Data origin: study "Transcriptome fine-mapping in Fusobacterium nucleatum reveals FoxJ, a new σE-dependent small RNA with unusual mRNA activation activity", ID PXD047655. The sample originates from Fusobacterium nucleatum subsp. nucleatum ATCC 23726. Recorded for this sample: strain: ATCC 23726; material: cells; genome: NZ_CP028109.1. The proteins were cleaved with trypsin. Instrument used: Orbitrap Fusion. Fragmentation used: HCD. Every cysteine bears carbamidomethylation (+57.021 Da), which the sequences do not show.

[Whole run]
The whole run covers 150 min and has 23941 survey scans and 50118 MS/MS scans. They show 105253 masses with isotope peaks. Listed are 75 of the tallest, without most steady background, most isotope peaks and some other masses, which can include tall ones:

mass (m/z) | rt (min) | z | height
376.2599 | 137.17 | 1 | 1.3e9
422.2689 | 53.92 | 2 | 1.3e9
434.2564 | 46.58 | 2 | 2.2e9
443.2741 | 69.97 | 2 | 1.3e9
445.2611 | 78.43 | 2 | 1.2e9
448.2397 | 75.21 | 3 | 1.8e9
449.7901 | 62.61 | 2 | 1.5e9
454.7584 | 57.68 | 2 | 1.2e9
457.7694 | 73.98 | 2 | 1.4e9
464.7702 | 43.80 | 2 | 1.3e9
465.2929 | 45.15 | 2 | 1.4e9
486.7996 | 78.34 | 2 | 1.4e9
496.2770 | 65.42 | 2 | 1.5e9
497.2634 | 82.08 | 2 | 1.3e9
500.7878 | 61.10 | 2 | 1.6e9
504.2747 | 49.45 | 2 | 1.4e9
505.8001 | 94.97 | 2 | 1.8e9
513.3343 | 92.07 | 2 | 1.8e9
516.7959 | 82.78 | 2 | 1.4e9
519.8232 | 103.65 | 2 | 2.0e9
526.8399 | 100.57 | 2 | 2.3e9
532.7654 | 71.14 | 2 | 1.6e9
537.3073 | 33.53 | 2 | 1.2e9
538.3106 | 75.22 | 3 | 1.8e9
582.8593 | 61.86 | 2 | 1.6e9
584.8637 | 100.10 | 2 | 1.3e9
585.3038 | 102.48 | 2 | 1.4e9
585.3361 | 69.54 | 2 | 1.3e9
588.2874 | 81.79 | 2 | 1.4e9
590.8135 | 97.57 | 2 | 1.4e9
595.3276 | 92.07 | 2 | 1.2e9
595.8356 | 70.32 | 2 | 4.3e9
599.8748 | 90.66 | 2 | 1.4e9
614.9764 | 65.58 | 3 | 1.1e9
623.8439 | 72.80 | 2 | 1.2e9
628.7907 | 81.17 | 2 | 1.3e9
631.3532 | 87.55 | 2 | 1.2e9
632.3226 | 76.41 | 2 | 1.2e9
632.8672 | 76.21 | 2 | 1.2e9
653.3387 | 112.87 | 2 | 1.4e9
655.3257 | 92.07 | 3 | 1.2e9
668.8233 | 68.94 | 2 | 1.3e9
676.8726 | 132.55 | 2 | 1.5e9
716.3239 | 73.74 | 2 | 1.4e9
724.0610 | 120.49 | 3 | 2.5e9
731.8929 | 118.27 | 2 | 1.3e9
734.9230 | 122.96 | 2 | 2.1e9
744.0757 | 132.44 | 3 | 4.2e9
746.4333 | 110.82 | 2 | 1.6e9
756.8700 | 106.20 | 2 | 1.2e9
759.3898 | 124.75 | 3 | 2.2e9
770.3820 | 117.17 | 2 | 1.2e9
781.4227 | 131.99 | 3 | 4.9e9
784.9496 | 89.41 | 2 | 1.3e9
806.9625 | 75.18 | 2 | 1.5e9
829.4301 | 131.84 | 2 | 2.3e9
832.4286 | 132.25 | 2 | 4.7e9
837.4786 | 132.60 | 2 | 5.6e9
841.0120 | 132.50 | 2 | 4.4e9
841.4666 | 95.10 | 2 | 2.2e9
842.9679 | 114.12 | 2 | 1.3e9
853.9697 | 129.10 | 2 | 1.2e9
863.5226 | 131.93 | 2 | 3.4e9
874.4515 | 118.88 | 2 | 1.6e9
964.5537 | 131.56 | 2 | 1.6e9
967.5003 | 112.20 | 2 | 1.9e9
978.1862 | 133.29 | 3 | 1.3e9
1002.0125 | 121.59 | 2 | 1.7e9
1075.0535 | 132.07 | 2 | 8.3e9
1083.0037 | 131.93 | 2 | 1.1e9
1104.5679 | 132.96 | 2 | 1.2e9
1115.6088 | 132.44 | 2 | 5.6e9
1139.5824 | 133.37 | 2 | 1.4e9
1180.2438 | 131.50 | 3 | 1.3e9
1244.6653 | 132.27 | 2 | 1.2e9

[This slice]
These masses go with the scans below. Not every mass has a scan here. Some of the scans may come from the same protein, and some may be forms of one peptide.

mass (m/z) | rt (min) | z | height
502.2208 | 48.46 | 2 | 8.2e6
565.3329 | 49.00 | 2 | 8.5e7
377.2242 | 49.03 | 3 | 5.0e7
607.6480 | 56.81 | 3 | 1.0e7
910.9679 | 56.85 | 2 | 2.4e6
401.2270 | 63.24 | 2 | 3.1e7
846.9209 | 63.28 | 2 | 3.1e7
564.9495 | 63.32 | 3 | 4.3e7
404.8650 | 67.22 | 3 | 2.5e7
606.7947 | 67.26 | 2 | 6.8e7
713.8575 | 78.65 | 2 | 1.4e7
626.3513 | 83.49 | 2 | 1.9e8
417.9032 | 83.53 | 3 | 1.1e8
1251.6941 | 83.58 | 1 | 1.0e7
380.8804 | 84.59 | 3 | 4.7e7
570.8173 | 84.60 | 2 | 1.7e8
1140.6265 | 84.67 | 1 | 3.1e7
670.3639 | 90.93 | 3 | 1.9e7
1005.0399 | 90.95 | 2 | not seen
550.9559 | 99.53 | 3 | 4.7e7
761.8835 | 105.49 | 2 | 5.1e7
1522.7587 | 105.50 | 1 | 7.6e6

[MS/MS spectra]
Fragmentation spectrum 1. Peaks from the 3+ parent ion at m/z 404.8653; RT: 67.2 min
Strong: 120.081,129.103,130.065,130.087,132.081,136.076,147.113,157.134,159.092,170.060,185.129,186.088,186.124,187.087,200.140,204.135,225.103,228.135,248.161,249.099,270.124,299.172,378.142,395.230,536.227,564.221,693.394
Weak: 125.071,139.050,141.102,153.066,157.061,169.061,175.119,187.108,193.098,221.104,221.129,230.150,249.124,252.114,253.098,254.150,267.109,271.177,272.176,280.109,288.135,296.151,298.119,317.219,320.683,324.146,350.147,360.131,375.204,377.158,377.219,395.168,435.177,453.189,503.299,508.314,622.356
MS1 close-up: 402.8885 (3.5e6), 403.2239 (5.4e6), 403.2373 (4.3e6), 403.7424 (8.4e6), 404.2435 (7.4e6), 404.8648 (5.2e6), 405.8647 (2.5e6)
Suggested sequence: EWQEHWIGK, probability 0.99
Protein: Ion-translocating oxidoreductase complex subunit G (rnfG, D5RF78)
Assigned peaks: 147.113 [y1]; 204.135 [y2]; 317.219 [y3]; 503.299 [y4]; 320.683 [y5²⁺]; 129.103 [y1-H2O]; 130.087 [y1-NH3]; 186.124 [y2-H2O]; 187.108 [y2-NH3]; 298.119 [b2-H2O]; 288.135 [a2]; 159.092 [imm. W]
Looks chimeric with: LANIFTK, 2+, precursor 403.74. Ions: 185.129 [b2]; 248.161 [y2]; 299.172 [b3]; 395.230 [y3]; 508.314 [y4]; 622.356 [y5]; 693.394 [y6]

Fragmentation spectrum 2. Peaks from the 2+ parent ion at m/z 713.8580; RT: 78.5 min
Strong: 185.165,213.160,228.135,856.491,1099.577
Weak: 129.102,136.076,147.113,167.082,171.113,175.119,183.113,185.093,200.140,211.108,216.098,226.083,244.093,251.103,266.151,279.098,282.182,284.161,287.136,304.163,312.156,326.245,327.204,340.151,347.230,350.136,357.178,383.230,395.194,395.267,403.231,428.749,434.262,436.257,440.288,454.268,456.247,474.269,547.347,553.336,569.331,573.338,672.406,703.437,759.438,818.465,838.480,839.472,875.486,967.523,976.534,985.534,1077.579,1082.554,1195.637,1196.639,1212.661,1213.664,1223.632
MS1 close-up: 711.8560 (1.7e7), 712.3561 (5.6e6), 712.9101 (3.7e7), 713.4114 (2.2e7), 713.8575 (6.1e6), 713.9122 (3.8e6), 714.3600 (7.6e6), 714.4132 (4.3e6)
Suggested sequence: DYATTGDGVLSSLK, probability 0.90
Protein: Phosphoglucosamine mutase (glmM, Q8R6A7)
Assigned peaks: 147.113 [y1]; 347.230 [y3]; 434.262 [y4]; 547.347 [y5]; 703.437 [y7]; 818.465 [y8]; 875.486 [y9]; 976.534 [y10]; 1077.579 [y11]; 279.098 [b2]; 350.136 [b3]; 129.102 [y1-H2O]; 251.103 [a2]; 136.076 [imm. Y]
Looks chimeric with: IVLNEPSVVAVER, 2+, precursor 712.91. Ions: 175.119 [y1]; 213.160 [b2]; 304.163 [y2]; 326.245 [b3]; 403.231 [y3]; 440.288 [b4]; 474.269 [y4]; 569.331 [b5]; 573.338 [y5]; 672.406 [y6]; 759.438 [y7]; 856.491 [y8]; 985.534 [y9]; 1099.577 [y10]; 1212.661 [y11]

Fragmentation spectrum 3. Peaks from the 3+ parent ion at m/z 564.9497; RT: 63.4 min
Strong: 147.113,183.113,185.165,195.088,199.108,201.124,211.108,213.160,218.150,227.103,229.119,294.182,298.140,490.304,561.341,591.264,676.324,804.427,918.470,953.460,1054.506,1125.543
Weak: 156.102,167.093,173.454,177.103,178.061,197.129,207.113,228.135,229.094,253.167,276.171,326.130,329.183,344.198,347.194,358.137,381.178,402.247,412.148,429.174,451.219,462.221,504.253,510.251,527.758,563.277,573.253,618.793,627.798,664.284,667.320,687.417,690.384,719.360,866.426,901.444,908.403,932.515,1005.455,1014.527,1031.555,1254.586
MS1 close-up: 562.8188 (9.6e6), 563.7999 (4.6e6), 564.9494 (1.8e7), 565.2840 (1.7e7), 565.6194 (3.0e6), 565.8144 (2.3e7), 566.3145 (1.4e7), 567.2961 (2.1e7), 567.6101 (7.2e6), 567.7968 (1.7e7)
Suggested sequence: EVLPEATSFKEDEAK, probability 0.99
Protein: Ion-translocating oxidoreductase complex subunit G (rnfG, D5RF78)
Assigned peaks: 147.113 [y1]; 218.150 [y2]; 347.194 [y3]; 462.221 [y4]; 591.264 [y5]; 719.360 [y6]; 866.426 [y7]; 953.460 [y8]; 1054.506 [y9]; 527.758 [y9²⁺]; 1125.543 [y10]; 563.277 [y10²⁺]; 1254.586 [y11]; 627.798 [y11²⁺]; 676.324 [y12²⁺]; 451.219 [y12³⁺]; 229.119 [b2]; 329.183 [y3-H2O]; 573.253 [y5-H2O]; 618.793 [y11-H2O²⁺]; 667.320 [y12-H2O²⁺]; 211.108 [b2-H2O]; 201.124 [a2]; 298.140 [internal-PEA]
Looks chimeric with: VLNNEAPVFK, 2+, precursor 565.81. Ions: 213.160 [b2]; 294.182 [y2]; 490.304 [y4]; 561.341 [y5]; 690.384 [y6]; 804.427 [y7]; 918.470 [y8]; 1031.555 [y9]

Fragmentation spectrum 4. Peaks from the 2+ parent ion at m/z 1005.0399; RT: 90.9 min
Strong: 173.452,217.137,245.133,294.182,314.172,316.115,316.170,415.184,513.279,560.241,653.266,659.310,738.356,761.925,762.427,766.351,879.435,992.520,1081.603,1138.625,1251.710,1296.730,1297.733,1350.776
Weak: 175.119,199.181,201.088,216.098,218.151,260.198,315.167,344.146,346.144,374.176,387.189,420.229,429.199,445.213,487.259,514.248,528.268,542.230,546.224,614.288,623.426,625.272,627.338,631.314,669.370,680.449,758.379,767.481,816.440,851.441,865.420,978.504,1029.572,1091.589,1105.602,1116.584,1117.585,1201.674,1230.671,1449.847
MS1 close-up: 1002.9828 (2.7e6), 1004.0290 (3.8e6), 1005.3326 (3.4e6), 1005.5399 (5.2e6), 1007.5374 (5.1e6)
Suggested sequence: MLAEDVVIGGEQSGHIILK, probability 0.50; alternatively MIAEDVVIGGEQSGHIILK, probability 0.50
The sequence fits with Ile and with Leu.
Protein: Phosphoglucosamine mutase (glmM, Q8R6A7)
Assigned peaks, taking the likeliest candidate: 260.198 [y2]; 623.426 [y5]; 680.449 [y6]; 767.481 [y7]; 1081.603 [y10]; 1138.625 [y11]; 1251.710 [y12]; 1350.776 [y13]; 1449.847 [y14]; 245.133 [b2]; 316.170 [b3]; 445.213 [b4]; 560.241 [b5]; 659.310 [b6]; 758.379 [b7]; 542.230 [b5-H2O]; 217.137 [a2]; 631.314 [a6]; 314.172 [internal-LAE]; 316.115 [internal-AED]; 344.146 [internal-EDV]; 415.184 [internal-AEDV]; 429.199 [internal-LAED]

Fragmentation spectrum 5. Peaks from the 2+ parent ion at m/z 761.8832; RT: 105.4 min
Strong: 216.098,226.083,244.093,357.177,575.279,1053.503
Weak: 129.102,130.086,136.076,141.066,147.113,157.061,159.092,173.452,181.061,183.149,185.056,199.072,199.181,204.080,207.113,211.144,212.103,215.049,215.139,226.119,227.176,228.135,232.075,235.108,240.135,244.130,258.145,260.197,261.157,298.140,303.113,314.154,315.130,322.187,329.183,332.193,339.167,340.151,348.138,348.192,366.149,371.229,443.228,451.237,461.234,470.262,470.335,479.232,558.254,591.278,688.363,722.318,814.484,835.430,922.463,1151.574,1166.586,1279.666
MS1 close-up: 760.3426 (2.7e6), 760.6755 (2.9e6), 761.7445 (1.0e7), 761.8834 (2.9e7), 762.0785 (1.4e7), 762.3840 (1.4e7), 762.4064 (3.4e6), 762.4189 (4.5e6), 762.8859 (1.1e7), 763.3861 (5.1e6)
Suggested sequence: NEIIMSFINEANK, probability 0.99
Protein: Phosphoglucosamine mutase (glmM, Q8R6A7)
Assigned peaks: 147.113 [y1]; 261.157 [y2]; 332.193 [y3]; 461.234 [y4]; 575.279 [y5]; 688.363 [y6]; 835.430 [y7]; 922.463 [y8]; 1053.503 [y9]; 1166.586 [y10]; 1279.666 [y11]; 244.093 [b2]; 357.177 [b3]; 470.262 [b4]; 129.102 [y1-H2O]; 130.086 [y1-NH3]; 244.130 [y2-NH3]; 443.228 [y4-H2O]; 558.254 [y5-NH3]; 226.083 [b2-H2O]; 339.167 [b3-H2O]; 340.151 [b3-NH3]; 216.098 [a2]; 329.183 [a3]; 199.181 [internal-II-CO]; 207.113 [internal-SF-CO]; 227.176 [internal-II]; 228.135 [internal-IN]; 235.108 [internal-SF]; 315.130 [internal-NEA]; 348.138 [internal-MSF-H2O]; 348.192 [internal-SFI]; 366.149 [internal-MSF]; 479.232 [internal-IMSF]

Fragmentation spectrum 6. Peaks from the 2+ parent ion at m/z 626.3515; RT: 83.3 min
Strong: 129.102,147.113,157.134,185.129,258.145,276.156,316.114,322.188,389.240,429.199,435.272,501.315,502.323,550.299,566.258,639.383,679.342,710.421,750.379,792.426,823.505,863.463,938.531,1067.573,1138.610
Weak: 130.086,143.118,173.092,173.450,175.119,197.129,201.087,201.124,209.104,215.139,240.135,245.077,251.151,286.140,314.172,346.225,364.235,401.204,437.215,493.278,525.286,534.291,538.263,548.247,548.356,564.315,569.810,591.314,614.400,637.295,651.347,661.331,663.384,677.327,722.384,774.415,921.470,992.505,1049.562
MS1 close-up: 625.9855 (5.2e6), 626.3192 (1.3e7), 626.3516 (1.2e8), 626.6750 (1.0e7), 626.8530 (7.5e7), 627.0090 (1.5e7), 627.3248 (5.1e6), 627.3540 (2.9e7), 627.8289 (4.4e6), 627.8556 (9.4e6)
Suggested sequence: LAEDIAHLIEK, probability 0.99
Protein: Phosphoglucosamine mutase (glmM, Q8R6A7)
Assigned peaks: 147.113 [y1]; 276.156 [y2]; 389.240 [y3]; 502.323 [y4]; 639.383 [y5]; 710.421 [y6]; 823.505 [y7]; 938.531 [y8]; 1067.573 [y9]; 534.291 [y9²⁺]; 1138.610 [y10]; 569.810 [y10²⁺]; 185.129 [b2]; 314.172 [b3]; 429.199 [b4]; 750.379 [b7]; 863.463 [b8]; 129.102 [y1-H2O]; 130.086 [y1-NH3]; 258.145 [y2-H2O]; 1049.562 [y9-H2O]; 525.286 [y9-H2O²⁺]; 157.134 [a2]; 401.204 [a4]; 722.384 [a7]; 173.092 [internal-AE-CO]; 201.087 [internal-AE]; 209.104 [internal-AH]; 245.077 [internal-ED]; 251.151 [internal-HL]; 316.114 [internal-AED]; 322.188 [internal-IAH]; 364.235 [internal-HLI]; 435.272 [internal-IAHL]; 437.215 [internal-DIAH]; 493.278 [internal-HLIE]

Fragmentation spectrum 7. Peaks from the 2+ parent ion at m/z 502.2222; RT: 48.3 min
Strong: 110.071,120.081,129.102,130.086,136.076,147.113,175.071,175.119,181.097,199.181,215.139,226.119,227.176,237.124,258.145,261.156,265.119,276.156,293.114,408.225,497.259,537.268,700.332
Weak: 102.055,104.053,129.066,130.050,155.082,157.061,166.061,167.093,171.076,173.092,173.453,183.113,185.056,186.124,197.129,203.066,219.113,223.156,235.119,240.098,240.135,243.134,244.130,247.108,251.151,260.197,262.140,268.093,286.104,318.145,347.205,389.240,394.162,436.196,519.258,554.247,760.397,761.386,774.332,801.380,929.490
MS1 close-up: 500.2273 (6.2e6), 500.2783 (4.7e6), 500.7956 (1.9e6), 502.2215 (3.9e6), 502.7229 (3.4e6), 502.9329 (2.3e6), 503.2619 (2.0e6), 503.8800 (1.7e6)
Suggested sequence: DSTYEFNK, probability 0.99
Protein: Ion-translocating oxidoreductase complex subunit G (rnfG, D5RF78)
Assigned peaks: 147.113 [y1]; 261.156 [y2]; 408.225 [y3]; 537.268 [y4]; 700.332 [y5]; 801.380 [y6]; 203.066 [b2]; 129.102 [y1-H2O]; 130.086 [y1-NH3]; 244.130 [y2-NH3]; 519.258 [y4-H2O]; 436.196 [y7-NH3²⁺]; 185.056 [b2-H2O]; 286.104 [b3-H2O]; 175.071 [a2]; 394.162 [internal-TYE]; 102.055 [imm. E]; 120.081 [imm. F]; 136.076 [imm. Y]

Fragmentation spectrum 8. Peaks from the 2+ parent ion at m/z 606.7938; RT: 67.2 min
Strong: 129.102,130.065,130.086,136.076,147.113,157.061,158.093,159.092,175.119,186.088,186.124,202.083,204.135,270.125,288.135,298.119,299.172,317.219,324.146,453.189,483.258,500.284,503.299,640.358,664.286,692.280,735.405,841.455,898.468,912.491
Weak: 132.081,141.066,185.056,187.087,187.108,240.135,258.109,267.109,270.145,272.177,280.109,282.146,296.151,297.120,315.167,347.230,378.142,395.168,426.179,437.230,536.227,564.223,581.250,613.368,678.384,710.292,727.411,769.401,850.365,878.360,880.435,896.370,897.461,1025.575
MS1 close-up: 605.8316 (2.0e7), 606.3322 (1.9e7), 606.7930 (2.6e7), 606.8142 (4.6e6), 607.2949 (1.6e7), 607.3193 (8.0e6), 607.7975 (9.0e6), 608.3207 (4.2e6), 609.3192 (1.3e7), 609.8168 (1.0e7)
The same neutral mass as scan 1, at another charge and at about the same time. Recurring here: that scan's y1, y2, y3 and y4.
Suggested sequence: EWQEHWIGK, probability 0.99
Protein: Ion-translocating oxidoreductase complex subunit G (rnfG, D5RF78)
Assigned peaks: 147.113 [y1]; 204.135 [y2]; 317.219 [y3]; 503.299 [y4]; 640.358 [y5]; 769.401 [y6]; 897.461 [y7]; 710.292 [b5]; 896.370 [b6]; 129.102 [y1-H2O]; 130.086 [y1-NH3]; 186.124 [y2-H2O]; 187.108 [y2-NH3]; 880.435 [y7-NH3]; 298.119 [b2-H2O]; 426.179 [b3-H2O]; 692.280 [b5-H2O]; 878.360 [b6-H2O]; 288.135 [a2]; 395.168 [internal-QEH]; 437.230 [internal-HWI]; 453.189 [internal-EHW]; 581.250 [internal-WQEH]; 159.092 [imm. W]
Looks chimeric with: NALANNIPIDR, 2+, precursor 605.83. Ions: 175.119 [y1]; 186.088 [b2]; 299.172 [b3]; 500.284 [y4]; 613.368 [y5]; 727.411 [y6]; 841.455 [y7]; 912.491 [y8]; 1025.575 [y9]

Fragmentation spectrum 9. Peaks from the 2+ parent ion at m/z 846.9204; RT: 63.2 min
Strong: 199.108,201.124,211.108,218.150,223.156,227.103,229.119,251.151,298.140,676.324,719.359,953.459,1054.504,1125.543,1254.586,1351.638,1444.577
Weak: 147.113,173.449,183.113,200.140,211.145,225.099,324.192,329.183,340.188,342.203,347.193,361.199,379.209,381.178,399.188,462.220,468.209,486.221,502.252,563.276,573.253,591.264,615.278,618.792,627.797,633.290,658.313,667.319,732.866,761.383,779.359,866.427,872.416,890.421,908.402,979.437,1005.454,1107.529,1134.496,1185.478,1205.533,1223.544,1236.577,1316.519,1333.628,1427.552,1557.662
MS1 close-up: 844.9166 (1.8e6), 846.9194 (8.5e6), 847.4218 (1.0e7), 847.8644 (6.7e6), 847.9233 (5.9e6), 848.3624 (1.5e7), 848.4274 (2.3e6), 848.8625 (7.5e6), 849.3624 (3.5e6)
The same neutral mass as scan 3, at another charge and at about the same time. Shared peaks include scan 3's y7, y8, y9, y10, y10²⁺, y11, y11²⁺ and y12²⁺.
Suggested sequence: EVLPEATSFKEDEAK, probability 0.99
Protein: Ion-translocating oxidoreductase complex subunit G (rnfG, D5RF78)
Assigned peaks: 147.113 [y1]; 218.150 [y2]; 347.193 [y3]; 462.220 [y4]; 591.264 [y5]; 719.359 [y6]; 866.427 [y7]; 953.459 [y8]; 1054.504 [y9]; 1125.543 [y10]; 563.276 [y10²⁺]; 1254.586 [y11]; 627.797 [y11²⁺]; 1351.638 [y12]; 676.324 [y12²⁺]; 732.866 [y13²⁺]; 229.119 [b2]; 342.203 [b3]; 200.140 [y2-H2O]; 329.183 [y3-H2O]; 573.253 [y5-H2O]; 1107.529 [y10-H2O]; 1236.577 [y11-H2O]; 618.792 [y11-H2O²⁺]; 1333.628 [y12-H2O]; 667.319 [y12-H2O²⁺]; 211.108 [b2-H2O]; 324.192 [b3-H2O]; 201.124 [a2]; 199.108 [internal-PE-CO]; 211.145 [internal-LP]; 227.103 [internal-PE]; 298.140 [internal-PEA]; 340.188 [internal-LPE]; 399.188 [internal-PEAT]; 486.221 [internal-PEATS]; 633.290 [internal-PEATSF]

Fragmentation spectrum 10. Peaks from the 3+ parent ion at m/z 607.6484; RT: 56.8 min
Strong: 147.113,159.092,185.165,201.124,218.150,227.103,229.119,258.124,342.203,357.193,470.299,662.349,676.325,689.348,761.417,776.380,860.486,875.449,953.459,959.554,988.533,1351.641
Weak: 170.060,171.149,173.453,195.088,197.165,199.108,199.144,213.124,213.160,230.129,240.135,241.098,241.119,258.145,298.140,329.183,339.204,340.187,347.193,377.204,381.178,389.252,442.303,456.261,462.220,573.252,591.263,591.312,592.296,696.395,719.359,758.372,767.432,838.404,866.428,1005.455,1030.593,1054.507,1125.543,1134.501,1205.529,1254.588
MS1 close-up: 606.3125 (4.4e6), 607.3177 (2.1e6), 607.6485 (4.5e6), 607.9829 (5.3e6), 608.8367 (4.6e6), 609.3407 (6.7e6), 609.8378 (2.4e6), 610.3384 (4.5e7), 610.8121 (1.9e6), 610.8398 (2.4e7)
Against scan 3, this peptide measures about 128.10 Da heavier. Shared peaks include scan 3's y5, y6, y7, y8, y9, y10, y11 and y12²⁺.
Suggested sequence: KEVLPEATSFKEDEAK, probability 0.99
Protein: Ion-translocating oxidoreductase complex subunit G (rnfG, D5RF78)
Assigned peaks: 147.113 [y1]; 218.150 [y2]; 347.193 [y3]; 462.220 [y4]; 591.263 [y5]; 719.359 [y6]; 866.428 [y7]; 953.459 [y8]; 1054.507 [y9]; 1125.543 [y10]; 1254.588 [y11]; 1351.641 [y12]; 676.325 [y12²⁺]; 258.145 [b2]; 470.299 [b4]; 696.395 [b6]; 767.432 [b7]; 201.124 [y2-NH3]; 329.183 [y3-H2O]; 573.252 [y5-H2O]; 838.404 [y15-NH3²⁺]; 240.135 [b2-H2O]; 241.119 [b2-NH3]; 339.204 [b3-H2O]; 340.187 [b3-NH3]; 442.303 [a4]; 298.140 [internal-PEA]; 342.203 [internal-EVL]

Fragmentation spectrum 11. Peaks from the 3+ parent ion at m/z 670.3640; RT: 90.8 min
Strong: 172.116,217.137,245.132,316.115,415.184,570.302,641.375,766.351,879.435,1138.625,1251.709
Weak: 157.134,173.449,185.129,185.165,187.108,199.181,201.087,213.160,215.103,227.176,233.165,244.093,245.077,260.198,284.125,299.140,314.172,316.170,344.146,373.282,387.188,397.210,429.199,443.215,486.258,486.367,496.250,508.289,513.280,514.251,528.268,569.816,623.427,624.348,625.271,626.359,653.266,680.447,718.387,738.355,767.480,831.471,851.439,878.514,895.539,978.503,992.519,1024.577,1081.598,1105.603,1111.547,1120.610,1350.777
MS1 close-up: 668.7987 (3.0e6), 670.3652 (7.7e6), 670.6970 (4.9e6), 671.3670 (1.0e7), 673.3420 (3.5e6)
Suggested sequence: MLAEDVVIGGEQSGHIILK, probability 0.50; alternatively MIAEDVVIGGEQSGHIILK, probability 0.50
The sequence fits with Ile and with Leu.
Protein: Phosphoglucosamine mutase (glmM, Q8R6A7)
Assigned peaks, taking the likeliest candidate: 260.198 [y2]; 373.282 [y3]; 486.367 [y4]; 623.427 [y5]; 680.447 [y6]; 767.480 [y7]; 895.539 [y8]; 1024.577 [y9]; 1081.598 [y10]; 1138.625 [y11]; 569.816 [y11²⁺]; 1251.709 [y12]; 626.359 [y12²⁺]; 1350.777 [y13]; 245.132 [b2]; 316.170 [b3]; 878.514 [y8-NH3]; 1120.610 [y11-H2O]; 217.137 [a2]; 244.093 [internal-GGE]; 314.172 [internal-LAE]; 316.115 [internal-AED]; 344.146 [internal-EDV]; 415.184 [internal-AEDV]; 429.199 [internal-LAED]; 443.215 [internal-EDVV]

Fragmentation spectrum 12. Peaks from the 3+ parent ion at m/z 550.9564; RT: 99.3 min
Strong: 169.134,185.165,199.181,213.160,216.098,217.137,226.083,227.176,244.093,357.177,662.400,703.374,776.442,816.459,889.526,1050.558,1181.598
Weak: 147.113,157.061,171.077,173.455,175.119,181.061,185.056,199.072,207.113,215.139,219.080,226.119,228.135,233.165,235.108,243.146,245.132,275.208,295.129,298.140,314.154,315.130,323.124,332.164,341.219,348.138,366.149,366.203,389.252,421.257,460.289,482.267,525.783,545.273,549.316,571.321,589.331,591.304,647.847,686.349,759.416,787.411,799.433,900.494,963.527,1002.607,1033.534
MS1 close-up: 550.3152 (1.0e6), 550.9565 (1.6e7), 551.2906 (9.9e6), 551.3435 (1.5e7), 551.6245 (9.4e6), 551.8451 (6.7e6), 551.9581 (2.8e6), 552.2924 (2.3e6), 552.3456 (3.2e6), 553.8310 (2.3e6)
Compared with scan 5, this peptide measures about 128.10 Da heavier. Recurring here: that scan's b2, b3 and y1. Moved by the same mass: scan 5's y2 to 389.252 (y3 here), y3 to 460.289 (y4 here), y4 to 589.331 (y5 here), y5 to 703.374 (y6 here), y6 to 816.459 (y7 here).
Suggested sequence: NEIIMSFINEANKK, probability 0.99
Protein: Phosphoglucosamine mutase (glmM, Q8R6A7)
Assigned peaks: 147.113 [y1]; 275.208 [y2]; 389.252 [y3]; 460.289 [y4]; 589.331 [y5]; 703.374 [y6]; 816.459 [y7]; 963.527 [y8]; 482.267 [y8²⁺]; 1050.558 [y9]; 525.783 [y9²⁺]; 1181.598 [y10]; 591.304 [y10²⁺]; 647.847 [y11²⁺]; 244.093 [b2]; 357.177 [b3]; 571.321 [y5-H2O]; 686.349 [y6-NH3]; 799.433 [y7-NH3]; 1033.534 [y9-NH3]; 226.083 [b2-H2O]; 216.098 [a2]; 199.181 [internal-II-CO]; 207.113 [internal-SF-CO]; 217.137 [internal-IM-CO]; 219.080 [internal-MS]; 227.176 [internal-II]; 228.135 [internal-IN]; 235.108 [internal-SF]; 243.146 [internal-NK]; 245.132 [internal-IM]; 314.154 [internal-IMS-H2O]; 315.130 [internal-NEA]; 332.164 [internal-IMS]; 348.138 [internal-MSF-H2O]; 366.149 [internal-MSF]

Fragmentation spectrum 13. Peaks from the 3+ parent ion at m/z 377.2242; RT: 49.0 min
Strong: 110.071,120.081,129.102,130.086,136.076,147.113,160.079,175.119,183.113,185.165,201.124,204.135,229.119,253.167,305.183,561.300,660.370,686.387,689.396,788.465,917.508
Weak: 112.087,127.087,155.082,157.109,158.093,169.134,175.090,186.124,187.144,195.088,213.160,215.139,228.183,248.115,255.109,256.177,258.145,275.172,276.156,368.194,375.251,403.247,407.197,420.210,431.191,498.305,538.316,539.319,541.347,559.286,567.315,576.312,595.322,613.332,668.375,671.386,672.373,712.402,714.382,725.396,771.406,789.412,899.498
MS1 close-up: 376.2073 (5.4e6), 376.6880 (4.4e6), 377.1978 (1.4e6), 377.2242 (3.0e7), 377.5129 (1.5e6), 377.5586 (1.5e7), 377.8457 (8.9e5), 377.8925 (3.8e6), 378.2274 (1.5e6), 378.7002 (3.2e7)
Suggested sequence: LVEVIRDTGK, probability 0.99
Protein: Phosphoglucosamine mutase (glmM, Q8R6A7)
Assigned peaks: 147.113 [y1]; 204.135 [y2]; 305.183 [y3]; 420.210 [y4]; 576.312 [y5]; 689.396 [y6]; 788.465 [y7]; 917.508 [y8]; 213.160 [b2]; 129.102 [y1-H2O]; 130.086 [y1-NH3]; 186.124 [y2-H2O]; 559.286 [y5-NH3]; 671.386 [y6-H2O]; 672.373 [y6-NH3]; 899.498 [y8-H2O]; 185.165 [a2]; 498.305 [internal-EVIR]; 112.087 [imm. R-NH3]

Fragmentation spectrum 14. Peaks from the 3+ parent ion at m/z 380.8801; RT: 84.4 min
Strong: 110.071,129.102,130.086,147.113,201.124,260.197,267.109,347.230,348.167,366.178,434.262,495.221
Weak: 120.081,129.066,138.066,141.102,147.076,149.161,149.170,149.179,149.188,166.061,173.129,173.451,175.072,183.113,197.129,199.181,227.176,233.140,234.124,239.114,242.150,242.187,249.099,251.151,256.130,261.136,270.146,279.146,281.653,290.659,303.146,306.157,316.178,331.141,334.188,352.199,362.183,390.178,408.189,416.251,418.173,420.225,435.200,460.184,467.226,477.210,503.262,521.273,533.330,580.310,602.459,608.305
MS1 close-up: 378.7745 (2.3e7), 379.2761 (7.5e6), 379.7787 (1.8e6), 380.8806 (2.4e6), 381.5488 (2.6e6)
Suggested sequence: DLHELVSSIK, probability 0.99
Protein: Phosphoglucosamine mutase (glmM, Q8R6A7)
Assigned peaks: 147.113 [y1]; 260.197 [y2]; 347.230 [y3]; 434.262 [y4]; 533.330 [y5]; 366.178 [b3]; 495.221 [b4]; 608.305 [b5]; 129.102 [y1-H2O]; 130.086 [y1-NH3]; 242.187 [y2-H2O]; 416.251 [y4-H2O]; 348.167 [b3-H2O]; 477.210 [b4-H2O]; 201.124 [a2]; 467.226 [a4]; 580.310 [a5]; 147.076 [internal-SS-CO]; 175.072 [internal-SS]; 239.114 [internal-HE-CO]; 249.099 [internal-HE-H2O]; 251.151 [internal-LH]; 267.109 [internal-HE]; 110.071 [imm. H]

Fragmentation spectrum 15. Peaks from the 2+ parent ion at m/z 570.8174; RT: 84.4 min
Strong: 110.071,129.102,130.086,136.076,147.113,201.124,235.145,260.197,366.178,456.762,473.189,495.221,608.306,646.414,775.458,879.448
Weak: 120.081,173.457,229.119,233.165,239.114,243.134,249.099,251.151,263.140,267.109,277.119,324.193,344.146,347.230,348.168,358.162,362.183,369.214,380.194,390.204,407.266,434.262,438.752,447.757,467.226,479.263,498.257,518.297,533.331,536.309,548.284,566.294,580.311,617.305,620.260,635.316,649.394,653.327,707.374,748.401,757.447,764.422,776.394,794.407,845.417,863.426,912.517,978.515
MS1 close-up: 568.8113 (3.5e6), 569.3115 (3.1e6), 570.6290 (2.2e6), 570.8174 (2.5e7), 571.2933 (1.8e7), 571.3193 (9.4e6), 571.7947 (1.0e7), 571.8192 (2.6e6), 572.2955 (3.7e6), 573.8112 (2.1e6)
Same neutral mass as scan 14, at another charge and at about the same time. The peaks in common include that scan's b3, b4, b5, y1, y2, y3, y4 and y5.
Suggested sequence: DLHELVSSIK, probability 0.99
Protein: Phosphoglucosamine mutase (glmM, Q8R6A7)
Assigned peaks: 147.113 [y1]; 260.197 [y2]; 347.230 [y3]; 434.262 [y4]; 533.331 [y5]; 646.414 [y6]; 775.458 [y7]; 912.517 [y8]; 456.762 [y8²⁺]; 229.119 [b2]; 366.178 [b3]; 495.221 [b4]; 608.306 [b5]; 707.374 [b6]; 794.407 [b7]; 129.102 [y1-H2O]; 130.086 [y1-NH3]; 757.447 [y7-H2O]; 447.757 [y8-H2O²⁺]; 348.168 [b3-H2O]; 776.394 [b7-H2O]; 863.426 [b8-H2O]; 201.124 [a2]; 467.226 [a4]; 580.311 [a5]; 239.114 [internal-HE-CO]; 243.134 [internal-EL]; 249.099 [internal-HE-H2O]; 251.151 [internal-LH]; 267.109 [internal-HE]; 362.183 [internal-LHE-H2O]; 380.194 [internal-LHE]; 479.263 [internal-HELV]; 110.071 [imm. H]
Looks chimeric with: YVDDIEFIK, 2+, precursor 571.29. Ions: 263.140 [b2]; 407.266 [y3]; 536.309 [y4]; 649.394 [y5]; 764.422 [y6]; 879.448 [y7]; 978.515 [y8]

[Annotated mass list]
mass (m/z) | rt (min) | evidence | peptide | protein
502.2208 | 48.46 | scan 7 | DSTYEFNK | rnfG
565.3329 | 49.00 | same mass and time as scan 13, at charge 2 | LVEVIRDTGK | glmM
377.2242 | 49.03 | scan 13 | LVEVIRDTGK | glmM
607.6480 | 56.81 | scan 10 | KEVLPEATSFKEDEAK | rnfG
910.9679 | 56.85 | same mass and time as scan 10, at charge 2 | KEVLPEATSFKEDEAK | rnfG
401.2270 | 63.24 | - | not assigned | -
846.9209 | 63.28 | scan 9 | EVLPEATSFKEDEAK | rnfG
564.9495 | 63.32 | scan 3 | EVLPEATSFKEDEAK | rnfG
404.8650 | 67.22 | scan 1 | EWQEHWIGK | rnfG
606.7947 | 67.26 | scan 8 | EWQEHWIGK | rnfG
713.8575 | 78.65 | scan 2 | DYATTGDGVLSSLK | glmM
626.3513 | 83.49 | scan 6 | LAEDIAHLIEK | glmM
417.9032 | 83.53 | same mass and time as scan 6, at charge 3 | LAEDIAHLIEK | glmM
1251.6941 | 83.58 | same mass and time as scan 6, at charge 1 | LAEDIAHLIEK | glmM
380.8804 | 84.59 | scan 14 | DLHELVSSIK | glmM
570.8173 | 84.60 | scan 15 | DLHELVSSIK | glmM
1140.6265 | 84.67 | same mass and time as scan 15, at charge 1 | DLHELVSSIK | glmM
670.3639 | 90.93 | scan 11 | MLAEDVVIGGEQSGHIILK (I or L uncertain) | glmM
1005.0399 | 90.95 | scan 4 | MLAEDVVIGGEQSGHIILK (I or L uncertain) | glmM
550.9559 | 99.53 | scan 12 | NEIIMSFINEANKK | glmM
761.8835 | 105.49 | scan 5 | NEIIMSFINEANK | glmM
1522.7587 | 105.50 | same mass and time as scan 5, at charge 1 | NEIIMSFINEANK | glmM

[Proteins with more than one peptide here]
- Scans 1, 3, 7, 8, 9 and 10: 4 peptides of Ion-translocating oxidoreductase complex subunit G (rnfG, D5RF78). These scans cover residues 47-62 and 129-145 of its 177 residues.
- Scans 2, 4, 5, 6, 11, 12, 13, 14 and 15: 7 peptides of Phosphoglucosamine mutase (glmM, Q8R6A7). These scans cover residues 319-371, 393-406 and 439-449 of its 452 residues.